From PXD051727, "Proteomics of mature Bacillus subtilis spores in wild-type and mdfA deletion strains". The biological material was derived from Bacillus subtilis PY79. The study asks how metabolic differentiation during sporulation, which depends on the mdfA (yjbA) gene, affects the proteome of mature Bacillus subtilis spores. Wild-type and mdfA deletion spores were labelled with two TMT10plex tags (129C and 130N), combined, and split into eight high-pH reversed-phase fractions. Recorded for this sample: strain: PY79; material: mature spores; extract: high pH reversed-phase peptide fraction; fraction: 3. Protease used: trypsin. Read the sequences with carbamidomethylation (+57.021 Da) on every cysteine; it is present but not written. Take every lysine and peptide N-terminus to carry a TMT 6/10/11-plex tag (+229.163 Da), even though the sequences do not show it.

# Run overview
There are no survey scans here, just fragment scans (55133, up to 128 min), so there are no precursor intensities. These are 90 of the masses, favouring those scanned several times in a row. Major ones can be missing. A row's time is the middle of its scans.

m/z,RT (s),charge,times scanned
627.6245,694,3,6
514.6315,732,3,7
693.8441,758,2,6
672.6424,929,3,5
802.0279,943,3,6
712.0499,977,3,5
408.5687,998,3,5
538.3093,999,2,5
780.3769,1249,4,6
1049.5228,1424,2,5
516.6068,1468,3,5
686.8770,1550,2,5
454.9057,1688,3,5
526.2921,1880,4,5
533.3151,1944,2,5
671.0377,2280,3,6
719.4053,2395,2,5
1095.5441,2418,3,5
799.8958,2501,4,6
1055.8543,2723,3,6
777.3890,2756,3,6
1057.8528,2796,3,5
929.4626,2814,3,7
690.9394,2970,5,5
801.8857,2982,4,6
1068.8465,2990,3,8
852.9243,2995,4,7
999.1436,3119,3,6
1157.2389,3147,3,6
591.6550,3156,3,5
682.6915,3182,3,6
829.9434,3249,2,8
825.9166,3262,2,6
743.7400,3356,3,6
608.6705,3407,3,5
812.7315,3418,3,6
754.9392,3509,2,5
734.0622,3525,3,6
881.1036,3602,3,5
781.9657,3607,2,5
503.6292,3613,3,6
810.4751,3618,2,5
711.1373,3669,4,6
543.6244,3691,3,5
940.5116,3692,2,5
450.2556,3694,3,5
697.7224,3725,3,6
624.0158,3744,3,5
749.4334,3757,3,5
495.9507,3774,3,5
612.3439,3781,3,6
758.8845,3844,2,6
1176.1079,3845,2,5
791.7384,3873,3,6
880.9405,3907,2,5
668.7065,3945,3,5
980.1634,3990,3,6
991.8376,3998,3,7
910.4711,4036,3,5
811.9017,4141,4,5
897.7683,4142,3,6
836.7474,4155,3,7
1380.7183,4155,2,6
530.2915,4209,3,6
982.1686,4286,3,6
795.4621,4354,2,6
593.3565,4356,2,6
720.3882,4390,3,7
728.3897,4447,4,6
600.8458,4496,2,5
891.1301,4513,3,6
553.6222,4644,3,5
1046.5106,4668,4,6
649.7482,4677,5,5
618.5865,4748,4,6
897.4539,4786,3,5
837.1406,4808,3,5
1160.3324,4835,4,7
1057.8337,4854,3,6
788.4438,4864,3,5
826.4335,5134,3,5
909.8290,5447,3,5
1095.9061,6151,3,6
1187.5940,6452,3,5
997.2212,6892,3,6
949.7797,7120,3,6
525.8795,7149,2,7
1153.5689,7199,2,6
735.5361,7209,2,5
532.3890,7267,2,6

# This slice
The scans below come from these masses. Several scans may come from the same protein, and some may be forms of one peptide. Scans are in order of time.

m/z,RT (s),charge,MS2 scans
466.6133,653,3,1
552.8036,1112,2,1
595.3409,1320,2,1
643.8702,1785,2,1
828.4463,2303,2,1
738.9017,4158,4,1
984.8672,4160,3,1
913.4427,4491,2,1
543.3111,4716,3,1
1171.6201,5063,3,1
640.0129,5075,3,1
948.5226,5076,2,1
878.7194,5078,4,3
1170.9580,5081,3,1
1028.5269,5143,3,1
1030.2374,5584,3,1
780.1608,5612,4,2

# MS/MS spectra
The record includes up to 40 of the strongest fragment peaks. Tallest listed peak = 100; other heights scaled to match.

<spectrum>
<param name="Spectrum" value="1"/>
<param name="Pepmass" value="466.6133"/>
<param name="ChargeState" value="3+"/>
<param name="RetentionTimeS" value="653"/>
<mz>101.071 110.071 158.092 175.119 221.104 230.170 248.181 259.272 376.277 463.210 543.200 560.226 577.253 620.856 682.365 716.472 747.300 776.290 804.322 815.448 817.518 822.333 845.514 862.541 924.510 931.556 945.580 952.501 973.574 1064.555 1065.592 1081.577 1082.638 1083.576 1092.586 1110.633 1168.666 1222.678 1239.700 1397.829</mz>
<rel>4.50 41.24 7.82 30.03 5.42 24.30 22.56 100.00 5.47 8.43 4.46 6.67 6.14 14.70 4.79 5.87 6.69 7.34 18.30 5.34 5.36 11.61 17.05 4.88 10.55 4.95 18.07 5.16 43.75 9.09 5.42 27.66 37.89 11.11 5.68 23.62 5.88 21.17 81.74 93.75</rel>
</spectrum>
ID: KEEQHLR 99%
Protein: Sporulation integral membrane protein YlbJ (ylbJ, O34765)
Peaks accounted for:
imm(Q)	101.071
imm(H)	110.071
y1-NH3	158.092
y1	175.119
intact tag	230.170
y5	682.365
b2	716.472
a3	817.518
b3	845.514
a4	945.580
b4	973.574
a5	1082.638
b5	1110.633
parent	1397.829

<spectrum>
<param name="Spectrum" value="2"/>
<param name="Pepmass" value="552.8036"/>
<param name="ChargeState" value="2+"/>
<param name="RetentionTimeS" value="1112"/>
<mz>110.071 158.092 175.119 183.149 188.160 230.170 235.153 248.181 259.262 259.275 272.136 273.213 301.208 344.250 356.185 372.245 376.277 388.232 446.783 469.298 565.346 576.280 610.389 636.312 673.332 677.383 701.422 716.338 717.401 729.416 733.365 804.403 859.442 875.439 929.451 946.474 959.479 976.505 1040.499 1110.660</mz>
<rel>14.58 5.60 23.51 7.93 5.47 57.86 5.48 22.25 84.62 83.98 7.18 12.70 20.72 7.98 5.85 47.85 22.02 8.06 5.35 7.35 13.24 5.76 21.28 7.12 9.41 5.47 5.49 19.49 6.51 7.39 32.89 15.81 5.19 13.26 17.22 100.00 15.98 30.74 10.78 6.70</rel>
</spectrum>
ID: AAPPYSNR 99%
Protein: Endospore coat-associated protein YutH (yutH, O32123)
Peaks accounted for:
y1-NH3	158.092
y1	175.119
intact tag	230.170
y2-NH3	272.136
a1	273.213
b1	301.208
a2	344.250
b2	372.245
b3	469.298
y5	636.312
a5	701.422
y6-NH3	716.338
b5	729.416
y6	733.365
y7	804.403

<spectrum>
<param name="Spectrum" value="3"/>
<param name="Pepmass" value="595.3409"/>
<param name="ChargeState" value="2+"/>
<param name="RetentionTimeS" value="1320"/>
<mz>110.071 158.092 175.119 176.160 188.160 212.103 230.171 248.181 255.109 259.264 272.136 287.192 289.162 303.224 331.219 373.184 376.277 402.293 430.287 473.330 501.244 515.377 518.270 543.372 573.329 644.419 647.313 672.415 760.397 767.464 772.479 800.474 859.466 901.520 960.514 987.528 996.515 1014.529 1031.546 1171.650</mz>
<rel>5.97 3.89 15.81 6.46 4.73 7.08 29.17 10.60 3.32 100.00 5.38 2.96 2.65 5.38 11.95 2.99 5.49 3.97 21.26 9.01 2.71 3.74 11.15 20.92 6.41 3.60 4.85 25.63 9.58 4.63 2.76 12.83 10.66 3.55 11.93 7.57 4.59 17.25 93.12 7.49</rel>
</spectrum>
ID: TVIEQTNR 99%
Protein: ATP-dependent Clp protease proteolytic subunit (clpP, P80244)
Peaks accounted for:
y1-NH3	158.092
y1	175.119
intact tag	230.171
y2-NH3	272.136
y2	289.162
a1	303.224
b1	331.219
y3-NH3	373.184
a2	402.293
b2	430.287
y4-NH3	501.244
a3	515.377
y4	518.270
b3	543.372
a4	644.419
y5	647.313
b4	672.415
y6	760.397
a5	772.479
b5	800.474
y7	859.466
b6	901.520

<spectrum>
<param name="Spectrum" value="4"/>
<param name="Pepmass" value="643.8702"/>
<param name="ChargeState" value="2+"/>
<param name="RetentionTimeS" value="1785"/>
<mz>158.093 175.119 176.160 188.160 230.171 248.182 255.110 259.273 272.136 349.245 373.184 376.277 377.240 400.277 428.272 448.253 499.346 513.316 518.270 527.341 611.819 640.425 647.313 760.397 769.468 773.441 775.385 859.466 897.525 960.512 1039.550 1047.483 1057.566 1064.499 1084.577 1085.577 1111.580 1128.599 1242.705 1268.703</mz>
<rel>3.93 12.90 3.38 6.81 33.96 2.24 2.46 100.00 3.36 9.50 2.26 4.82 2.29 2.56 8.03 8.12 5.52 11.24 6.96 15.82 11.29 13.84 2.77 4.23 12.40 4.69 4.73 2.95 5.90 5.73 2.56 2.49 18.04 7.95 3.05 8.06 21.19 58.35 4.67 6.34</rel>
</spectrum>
Compared with scan 3, the neutral mass is about 97.06 Da heavier. The peaks in common include scan 3's y1, y4, y5, y6 and y7. Shifted by that mass: scan 3's b1 to 428.272 (b2 here), b2 to 527.341 (b3 here), b3 to 640.425 (b4 here), b4 to 769.468 (b5 here), b5 to 897.525 (b6 here).
ID: PTVIEQTNR 99%
Protein: ATP-dependent Clp protease proteolytic subunit (clpP, P80244)
Peaks accounted for:
y1-NH3	158.093
y1	175.119
intact tag	230.171
y2-NH3	272.136
y3-NH3	373.184
a2	400.277
b2	428.272
a3	499.346
y4	518.270
b3	527.341
b4	640.425
y5	647.313
y6	760.397
b5	769.468
y7	859.466
b6	897.525
y8	960.512

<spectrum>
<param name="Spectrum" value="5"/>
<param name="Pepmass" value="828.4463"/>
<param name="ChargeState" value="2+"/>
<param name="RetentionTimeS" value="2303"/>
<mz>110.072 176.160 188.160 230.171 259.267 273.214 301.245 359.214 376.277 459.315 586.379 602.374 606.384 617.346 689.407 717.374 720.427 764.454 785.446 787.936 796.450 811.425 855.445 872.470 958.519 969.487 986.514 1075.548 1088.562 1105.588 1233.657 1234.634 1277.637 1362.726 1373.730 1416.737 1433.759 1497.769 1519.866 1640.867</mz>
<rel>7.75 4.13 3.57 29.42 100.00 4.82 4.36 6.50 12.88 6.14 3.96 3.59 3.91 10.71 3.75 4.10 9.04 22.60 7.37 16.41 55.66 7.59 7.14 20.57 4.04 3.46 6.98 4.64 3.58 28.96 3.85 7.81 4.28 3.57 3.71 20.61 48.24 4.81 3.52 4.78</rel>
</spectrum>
ID: TQEEIASHIGVSR 60%
Protein: HTH-type transcriptional regulator Xre (xre, P23789), if the peptide is right
Peaks accounted for:
imm(H)	110.072
intact tag	230.171
b4	717.374

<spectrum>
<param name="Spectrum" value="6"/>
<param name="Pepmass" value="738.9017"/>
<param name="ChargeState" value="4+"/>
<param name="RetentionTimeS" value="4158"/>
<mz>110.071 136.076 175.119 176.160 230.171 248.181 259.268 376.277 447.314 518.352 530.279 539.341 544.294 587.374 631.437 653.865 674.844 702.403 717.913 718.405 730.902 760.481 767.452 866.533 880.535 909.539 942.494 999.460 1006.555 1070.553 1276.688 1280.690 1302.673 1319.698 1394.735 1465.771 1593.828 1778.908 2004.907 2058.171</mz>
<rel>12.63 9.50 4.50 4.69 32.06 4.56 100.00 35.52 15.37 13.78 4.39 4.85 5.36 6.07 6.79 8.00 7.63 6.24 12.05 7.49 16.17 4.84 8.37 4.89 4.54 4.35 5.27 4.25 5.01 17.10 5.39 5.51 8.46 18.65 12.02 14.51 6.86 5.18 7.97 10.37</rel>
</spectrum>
ID: SEVM(+15.99)IHQPLGGAQGQATEIEIAAK 99%
Protein: ATP-dependent Clp protease proteolytic subunit (clpP, P80244)
Peaks accounted for:
imm(H)	110.071
intact tag	230.171
y1	376.277
y2	447.314
y3	518.352
y4	631.437
y5	760.481
b6	942.494
b7-CH4SO	1006.555
b7	1070.553
b9	1280.690
b10-H2O	1319.698
b11	1394.735
b12	1465.771
b13	1593.828
b15	1778.908

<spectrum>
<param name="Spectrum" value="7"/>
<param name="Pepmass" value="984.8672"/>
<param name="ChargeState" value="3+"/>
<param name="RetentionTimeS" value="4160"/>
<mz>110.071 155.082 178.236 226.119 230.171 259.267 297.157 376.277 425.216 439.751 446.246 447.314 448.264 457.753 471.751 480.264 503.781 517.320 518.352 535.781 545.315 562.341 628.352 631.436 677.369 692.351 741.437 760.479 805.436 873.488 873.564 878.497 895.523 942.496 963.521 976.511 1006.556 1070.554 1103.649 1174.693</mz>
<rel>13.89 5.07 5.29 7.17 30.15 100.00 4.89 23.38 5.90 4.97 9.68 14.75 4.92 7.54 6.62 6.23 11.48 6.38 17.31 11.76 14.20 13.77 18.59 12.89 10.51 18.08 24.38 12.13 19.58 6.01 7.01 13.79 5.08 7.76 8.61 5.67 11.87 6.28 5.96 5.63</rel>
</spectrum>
The same neutral mass as scan 6, at another charge and at about the same time. The peaks in common include that scan's b6, b7, y1, y2, y3, y4 and y5.
ID: SEVM(+15.99)IHQPLGGAQGQATEIEIAAK 99%
Protein: ATP-dependent Clp protease proteolytic subunit (clpP, P80244)
Peaks accounted for:
imm(H)	110.071
QP internal	226.119
intact tag	230.171
y1	376.277
b2	446.246
y2	447.314
b6++	471.751
a3	517.320
y3	518.352
b7++	535.781
b3	545.315
b4-CH4SO	628.352
y4	631.436
b4	692.351
b5-CH4SO	741.437
y5	760.479
b5	805.436
y6	873.564
b6-CH4SO	878.497
b6	942.496
b7-CH4SO	1006.556
b7	1070.554
y8	1103.649
y9	1174.693

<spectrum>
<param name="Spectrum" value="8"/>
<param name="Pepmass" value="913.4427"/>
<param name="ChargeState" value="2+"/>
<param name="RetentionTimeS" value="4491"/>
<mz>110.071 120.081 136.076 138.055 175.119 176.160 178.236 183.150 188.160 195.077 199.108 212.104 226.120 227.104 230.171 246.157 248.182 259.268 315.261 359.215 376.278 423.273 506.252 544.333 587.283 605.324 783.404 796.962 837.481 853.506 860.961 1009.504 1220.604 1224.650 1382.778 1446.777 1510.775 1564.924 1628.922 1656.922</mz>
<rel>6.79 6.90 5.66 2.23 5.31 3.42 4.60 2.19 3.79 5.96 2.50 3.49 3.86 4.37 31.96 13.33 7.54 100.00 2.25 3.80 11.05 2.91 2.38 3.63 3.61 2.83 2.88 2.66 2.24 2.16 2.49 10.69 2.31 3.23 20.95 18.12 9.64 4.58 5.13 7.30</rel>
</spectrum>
ID: unknown

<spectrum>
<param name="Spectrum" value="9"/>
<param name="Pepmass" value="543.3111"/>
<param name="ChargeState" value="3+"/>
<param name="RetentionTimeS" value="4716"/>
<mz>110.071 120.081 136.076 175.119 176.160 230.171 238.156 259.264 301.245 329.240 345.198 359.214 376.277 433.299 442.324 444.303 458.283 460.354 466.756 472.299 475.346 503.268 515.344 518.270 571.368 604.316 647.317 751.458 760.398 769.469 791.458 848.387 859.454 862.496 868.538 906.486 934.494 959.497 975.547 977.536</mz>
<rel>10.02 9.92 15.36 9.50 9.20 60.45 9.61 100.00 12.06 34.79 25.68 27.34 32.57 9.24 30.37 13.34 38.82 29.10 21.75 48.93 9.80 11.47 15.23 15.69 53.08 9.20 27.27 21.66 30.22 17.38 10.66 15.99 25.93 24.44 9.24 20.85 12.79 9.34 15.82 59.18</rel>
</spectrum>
Relative to scan 4, the neutral mass is about 341.19 Da heavier. The peaks in common include scan 4's y1, y4, y5 and y6. Shifted by that mass: scan 4's b2 to 769.469 (b5 here), b3 to 868.538 (b6 here).
ID: N(+0.98)LIPTVIEQTNR 99%
Protein: ATP-dependent Clp protease proteolytic subunit (clpP, P80244)
Peaks accounted for:
y1	175.119
intact tag	230.171
b1	345.198
b2	458.283
y4	518.270
b3	571.368
y5	647.317
b5-H2O	751.458
y6	760.398
b5	769.469
b6	868.538

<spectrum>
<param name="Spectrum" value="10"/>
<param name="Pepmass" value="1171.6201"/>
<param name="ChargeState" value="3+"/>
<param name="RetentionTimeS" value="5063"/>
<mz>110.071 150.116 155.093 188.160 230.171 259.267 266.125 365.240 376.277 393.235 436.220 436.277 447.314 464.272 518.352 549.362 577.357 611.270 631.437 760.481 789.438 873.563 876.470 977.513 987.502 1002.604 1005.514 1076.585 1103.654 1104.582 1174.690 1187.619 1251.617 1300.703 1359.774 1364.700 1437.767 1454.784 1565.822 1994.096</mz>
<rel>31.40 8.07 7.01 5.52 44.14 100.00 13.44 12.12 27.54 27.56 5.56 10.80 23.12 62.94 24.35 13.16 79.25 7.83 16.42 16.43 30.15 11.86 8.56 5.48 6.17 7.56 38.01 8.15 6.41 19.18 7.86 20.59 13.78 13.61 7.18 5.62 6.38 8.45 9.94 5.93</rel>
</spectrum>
ID: YALPN(+0.98)SEVM(+15.99)IHQPLGGAQGQATEIEIAAK via the M+1 peak 80% / YALPN(+0.98)SEVM(+15.99)IHQPLGGAQ(+0.98)GQATEIEIAAK 5%
Either deamidation, or the instrument picked a heavier isotope.
Protein: ATP-dependent Clp protease proteolytic subunit (clpP, P80244)
Peaks accounted for under the best match:
imm(H)	110.071
intact tag	230.171
HQ internal	266.125
a1	365.240
y1	376.277
b1	393.235
a2	436.277
y2	447.314
b2	464.272
y3	518.352
a3	549.362
b3	577.357
y4	631.437
y5	760.481
b5	789.438
y6	873.563
b6	876.470
b16++	977.513
b7-H2O	987.502
y7	1002.604
b7	1005.514
a8	1076.585
y8	1103.654
b8	1104.582
y9	1174.690
b9-CH4SO	1187.619
b9	1251.617
b10-CH4SO	1300.703
y11	1359.774
b10	1364.700
b11-CH4SO	1437.767
b12-CH4SO	1565.822
y18-NH3	1994.096

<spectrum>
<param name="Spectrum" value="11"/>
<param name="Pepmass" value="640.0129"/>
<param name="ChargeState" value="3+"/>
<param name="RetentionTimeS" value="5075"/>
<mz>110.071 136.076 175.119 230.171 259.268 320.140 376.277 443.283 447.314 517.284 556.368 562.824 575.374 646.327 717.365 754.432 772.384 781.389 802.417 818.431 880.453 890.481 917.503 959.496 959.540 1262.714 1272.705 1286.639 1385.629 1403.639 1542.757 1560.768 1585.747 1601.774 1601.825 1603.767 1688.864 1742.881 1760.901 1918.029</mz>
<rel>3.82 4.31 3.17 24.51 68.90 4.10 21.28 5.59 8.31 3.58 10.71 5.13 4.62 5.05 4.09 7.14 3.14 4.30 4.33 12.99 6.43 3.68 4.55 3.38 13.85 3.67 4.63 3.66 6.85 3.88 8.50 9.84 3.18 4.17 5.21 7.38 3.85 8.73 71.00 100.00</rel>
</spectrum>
ID: no peptide assigned

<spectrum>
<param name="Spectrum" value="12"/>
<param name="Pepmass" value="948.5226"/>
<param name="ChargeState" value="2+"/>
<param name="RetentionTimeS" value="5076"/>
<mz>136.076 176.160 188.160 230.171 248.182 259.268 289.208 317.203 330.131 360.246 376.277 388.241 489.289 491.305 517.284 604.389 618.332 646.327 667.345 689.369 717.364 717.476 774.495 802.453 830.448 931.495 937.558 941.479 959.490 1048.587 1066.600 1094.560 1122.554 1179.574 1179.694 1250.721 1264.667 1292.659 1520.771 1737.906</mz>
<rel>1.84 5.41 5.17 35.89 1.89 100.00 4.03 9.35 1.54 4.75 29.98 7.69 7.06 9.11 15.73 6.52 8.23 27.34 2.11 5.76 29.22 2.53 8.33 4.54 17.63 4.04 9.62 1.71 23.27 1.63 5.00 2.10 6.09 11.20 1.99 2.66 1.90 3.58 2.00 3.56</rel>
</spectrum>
ID: SAEEALEYGLIDK 99%
Protein: ATP-dependent Clp protease proteolytic subunit (clpP, P80244)
Peaks accounted for:
imm(Y)	136.076
intact tag	230.171
a1	289.208
b1	317.203
AEE internal	330.131
a2	360.246
y1	376.277
b2	388.241
a3	489.289
y2	491.305
b3	517.284
y3	604.389
a4	618.332
b4	646.327
a5	689.369
b5	717.364
y4	717.476
y5	774.495
a6	802.453
b6	830.448
a7	931.495
y6	937.558
b7-H2O	941.479
b7	959.490
y7-H2O	1048.587
y7	1066.600
a8	1094.560
b8	1122.554
b9	1179.574
y8	1179.694
y9	1250.721
a10	1264.667
b10	1292.659
b12	1520.771

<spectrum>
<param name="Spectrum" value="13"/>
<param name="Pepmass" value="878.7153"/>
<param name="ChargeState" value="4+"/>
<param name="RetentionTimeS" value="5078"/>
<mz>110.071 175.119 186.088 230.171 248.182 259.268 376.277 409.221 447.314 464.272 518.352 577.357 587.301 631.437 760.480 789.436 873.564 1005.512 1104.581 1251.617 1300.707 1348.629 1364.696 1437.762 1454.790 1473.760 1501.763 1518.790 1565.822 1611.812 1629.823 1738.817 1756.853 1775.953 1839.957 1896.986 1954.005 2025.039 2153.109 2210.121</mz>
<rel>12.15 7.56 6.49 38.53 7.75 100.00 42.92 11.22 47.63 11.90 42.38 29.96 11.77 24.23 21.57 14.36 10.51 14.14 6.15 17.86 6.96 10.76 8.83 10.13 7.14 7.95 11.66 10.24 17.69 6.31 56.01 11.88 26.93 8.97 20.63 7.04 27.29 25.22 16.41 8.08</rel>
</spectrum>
Compared with scan 7, this peptide measures about 559.25 Da heavier. The peaks in common include scan 7's y1, y2, y3, y4, y5 and y6. Shifted by that mass: that scan's b2 to 1005.512 (b7 here), b3 to 1104.581 (b8 here), b4 to 1251.617 (b9 here), b5 to 1364.696 (b10 here), b6 to 1501.763 (b11 here).
ID: YALPN(+0.98)SEVM(+15.99)IHQPLGGAQGQATEIEIAAK 98%
Protein: ATP-dependent Clp protease proteolytic subunit (clpP, P80244)
Peaks accounted for:
imm(H)	110.071
QG internal	186.088
intact tag	230.171
y1	376.277
y2	447.314
b2	464.272
y3	518.352
b3	577.357
y4	631.437
y5	760.480
b5	789.436
y6	873.564
b7	1005.512
b8	1104.581
b9	1251.617
b10-CH4SO	1300.707
b10	1364.696
b11-CH4SO	1437.762
a11	1473.760
b11	1501.763
b12-CH4SO	1565.822
b12-H2O	1611.812
b12	1629.823
b14-CH4SO	1775.953
b14	1839.957
b15	1896.986
b16	1954.005
b17	2025.039
b18	2153.109
b19	2210.121

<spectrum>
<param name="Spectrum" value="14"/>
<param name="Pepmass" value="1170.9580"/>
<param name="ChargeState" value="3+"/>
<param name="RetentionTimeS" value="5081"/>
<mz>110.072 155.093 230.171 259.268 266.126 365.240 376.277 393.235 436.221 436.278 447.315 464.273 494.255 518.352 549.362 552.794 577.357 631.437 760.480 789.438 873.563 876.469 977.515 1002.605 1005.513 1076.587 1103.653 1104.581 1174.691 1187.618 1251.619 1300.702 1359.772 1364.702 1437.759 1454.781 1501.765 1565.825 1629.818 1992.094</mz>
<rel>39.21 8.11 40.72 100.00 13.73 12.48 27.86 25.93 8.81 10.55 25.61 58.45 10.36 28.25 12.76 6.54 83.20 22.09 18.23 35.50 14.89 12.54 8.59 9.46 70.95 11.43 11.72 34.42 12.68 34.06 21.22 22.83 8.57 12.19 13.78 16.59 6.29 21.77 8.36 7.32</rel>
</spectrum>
Compared with scan 13, this peptide measures about 0.98 Da lighter. The peaks in common include that scan's b2, b3, y1, y2, y3, y4, y5 and y6.
ID: YALPNSEVM(+15.99)IHQPLGGAQGQATEIEIAAK 90%
Protein: ATP-dependent Clp protease proteolytic subunit (clpP, P80244)
Peaks accounted for:
imm(H)	110.072
intact tag	230.171
HQ internal	266.126
a1	365.240
y1	376.277
b1	393.235
a2	436.278
y2	447.315
b2	464.273
y3	518.352
a3	549.362
b3	577.357
y4	631.437
y5	760.480
y6	873.563
y7	1002.605
y8	1103.653
y9	1174.691
y11	1359.772

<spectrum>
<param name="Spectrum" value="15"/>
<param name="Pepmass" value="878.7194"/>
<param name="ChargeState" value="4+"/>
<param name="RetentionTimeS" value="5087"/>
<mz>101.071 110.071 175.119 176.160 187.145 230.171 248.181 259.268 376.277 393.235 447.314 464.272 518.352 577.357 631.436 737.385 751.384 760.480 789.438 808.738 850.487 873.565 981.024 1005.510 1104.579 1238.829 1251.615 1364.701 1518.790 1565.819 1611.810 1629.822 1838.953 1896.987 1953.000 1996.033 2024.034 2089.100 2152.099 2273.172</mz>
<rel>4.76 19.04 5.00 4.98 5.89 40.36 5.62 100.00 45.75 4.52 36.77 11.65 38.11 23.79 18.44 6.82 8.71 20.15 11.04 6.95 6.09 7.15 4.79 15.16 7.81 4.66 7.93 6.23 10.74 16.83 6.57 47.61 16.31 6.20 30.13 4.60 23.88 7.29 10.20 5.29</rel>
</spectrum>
The same precursor as scan 13 and at about the same time. The peaks in common include scan 13's b12, b15, y1, y2, y3, y4, y5 and y6.
ID: YALPN(+0.98)SEVM(+15.99)IHQPLGGAQGQATEIEIAAK 95%
Protein: ATP-dependent Clp protease proteolytic subunit (clpP, P80244)
Peaks accounted for:
imm(Q)	101.071
imm(H)	110.071
intact tag	230.171
y1	376.277
b1	393.235
y2	447.314
b2	464.272
y3	518.352
b3	577.357
y4	631.436
b11++	751.384
y5	760.480
b5	789.438
y6	873.565
b7	1005.510
b8	1104.579
b9	1251.615
b10	1364.701
b12-CH4SO	1565.819
b12-H2O	1611.810
b12	1629.822
b15	1896.987
b18-CH4SO	2089.100

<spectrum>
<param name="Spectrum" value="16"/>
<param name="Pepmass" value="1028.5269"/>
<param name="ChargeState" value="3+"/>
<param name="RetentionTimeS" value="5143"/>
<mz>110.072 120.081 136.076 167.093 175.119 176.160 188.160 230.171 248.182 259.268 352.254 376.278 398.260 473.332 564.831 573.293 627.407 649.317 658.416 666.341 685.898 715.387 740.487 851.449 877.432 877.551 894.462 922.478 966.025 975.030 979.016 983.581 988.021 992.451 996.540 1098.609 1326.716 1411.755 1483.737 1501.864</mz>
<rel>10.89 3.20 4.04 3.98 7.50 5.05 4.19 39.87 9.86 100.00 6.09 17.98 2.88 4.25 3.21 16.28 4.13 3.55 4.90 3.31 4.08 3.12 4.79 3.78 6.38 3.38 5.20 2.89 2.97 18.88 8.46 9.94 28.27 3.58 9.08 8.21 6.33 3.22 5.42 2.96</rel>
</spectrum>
ID: no peptide assigned

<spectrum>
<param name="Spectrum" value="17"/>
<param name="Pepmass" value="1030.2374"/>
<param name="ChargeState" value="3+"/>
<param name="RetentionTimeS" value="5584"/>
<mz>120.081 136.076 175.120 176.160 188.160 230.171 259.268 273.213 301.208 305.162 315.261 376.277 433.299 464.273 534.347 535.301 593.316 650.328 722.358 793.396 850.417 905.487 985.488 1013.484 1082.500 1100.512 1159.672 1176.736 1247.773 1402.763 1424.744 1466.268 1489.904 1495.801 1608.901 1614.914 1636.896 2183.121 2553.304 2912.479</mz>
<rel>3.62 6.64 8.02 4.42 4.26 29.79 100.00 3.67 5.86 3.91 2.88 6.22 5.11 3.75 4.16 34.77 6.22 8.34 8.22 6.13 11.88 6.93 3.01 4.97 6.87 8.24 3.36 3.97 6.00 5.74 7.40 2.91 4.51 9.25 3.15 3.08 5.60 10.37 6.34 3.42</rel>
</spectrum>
ID: AYEEAGYSVVAIDLEAGKEVTGK via the M+2 peak 99%
Protein: Putative cysteine protease YraA (yraA, O06006)
Peaks accounted for:
imm(Y)	136.076
intact tag	230.171
a1	273.213
b1	301.208
y1	376.277
y2	433.299
b2	464.273
y3	534.347
b3	593.316
b4	722.358
b5	793.396
b6	850.417
a7	985.488
b7	1013.484
b8-H2O	1082.500
b8	1100.512
y7	1176.736
y8	1247.773
y10	1489.904

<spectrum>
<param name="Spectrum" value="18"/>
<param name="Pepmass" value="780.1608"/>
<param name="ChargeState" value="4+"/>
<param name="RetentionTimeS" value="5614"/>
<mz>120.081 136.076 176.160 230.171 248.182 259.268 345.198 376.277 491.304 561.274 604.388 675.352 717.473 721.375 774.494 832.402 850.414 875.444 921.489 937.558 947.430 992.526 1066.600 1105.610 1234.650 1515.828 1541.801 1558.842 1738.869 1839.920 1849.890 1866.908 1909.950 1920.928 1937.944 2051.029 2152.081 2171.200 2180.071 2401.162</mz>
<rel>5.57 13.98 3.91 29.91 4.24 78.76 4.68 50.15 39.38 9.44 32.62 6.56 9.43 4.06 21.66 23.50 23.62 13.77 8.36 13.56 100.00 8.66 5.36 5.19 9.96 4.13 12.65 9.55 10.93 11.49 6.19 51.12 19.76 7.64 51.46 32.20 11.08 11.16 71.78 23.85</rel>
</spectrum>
Against scan 12, the neutral mass is about 1221.58 Da heavier. The peaks in common include scan 12's y1, y2, y3, y4, y5, y6 and y7. Moved by the same mass: scan 12's b3 to 1738.869 (b11 here), b9 to 2401.162 (b17 here).
ID: DTDRDN(+0.98)FKSAEEALEYGLIDK 95%
Protein: ATP-dependent Clp protease proteolytic subunit (clpP, P80244)
Peaks accounted for:
imm(F)	120.081
imm(Y)	136.076
intact tag	230.171
b1	345.198
y1	376.277
y2	491.304
b3	561.274
y3	604.388
y4	717.473
y5	774.494
b5	832.402
y6	937.558
b6	947.430
y7	1066.600
b11	1738.869
b12-H2O	1849.890
b13-H2O	1920.928
y15	2171.200
b17	2401.162

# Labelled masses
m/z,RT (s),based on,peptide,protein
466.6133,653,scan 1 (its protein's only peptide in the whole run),KEEQHLR,ylbJ (rests on one peptide)
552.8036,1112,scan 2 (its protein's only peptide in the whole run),AAPPYSNR,yutH (rests on one peptide)
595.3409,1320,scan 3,TVIEQTNR,clpP
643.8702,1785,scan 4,PTVIEQTNR,clpP
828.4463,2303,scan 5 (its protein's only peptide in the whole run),TQEEIASHIGVSR (uncertain),"xre, if the peptide is right (rests on one peptide)"
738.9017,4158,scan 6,SEVM(+15.99)IHQPLGGAQGQATEIEIAAK,clpP
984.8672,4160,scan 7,SEVM(+15.99)IHQPLGGAQGQATEIEIAAK,clpP
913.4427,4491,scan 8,unknown,-
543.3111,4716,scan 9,N(+0.98)LIPTVIEQTNR,clpP
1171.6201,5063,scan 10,YALPN(+0.98)SEVM(+15.99)IHQPLGGAQGQATEIEIAAK via the M+1 peak (uncertain),clpP
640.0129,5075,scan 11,unknown,-
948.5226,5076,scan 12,SAEEALEYGLIDK,clpP
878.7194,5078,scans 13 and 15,YALPN(+0.98)SEVM(+15.99)IHQPLGGAQGQATEIEIAAK,clpP
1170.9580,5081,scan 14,YALPNSEVM(+15.99)IHQPLGGAQGQATEIEIAAK,clpP
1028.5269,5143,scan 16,unknown,-
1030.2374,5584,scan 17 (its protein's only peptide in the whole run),AYEEAGYSVVAIDLEAGKEVTGK via the M+2 peak,yraA (rests on one peptide)
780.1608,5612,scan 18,DTDRDN(+0.98)FKSAEEALEYGLIDK,clpP

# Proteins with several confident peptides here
- Scans 3, 4, 6, 7, 9, 10, 12, 13, 14, 15 and 18: 7 peptides of ATP-dependent Clp protease proteolytic subunit (clpP, P80244). These scans cover residues 2-13, 113-141 and 168-188 of its 197 residues.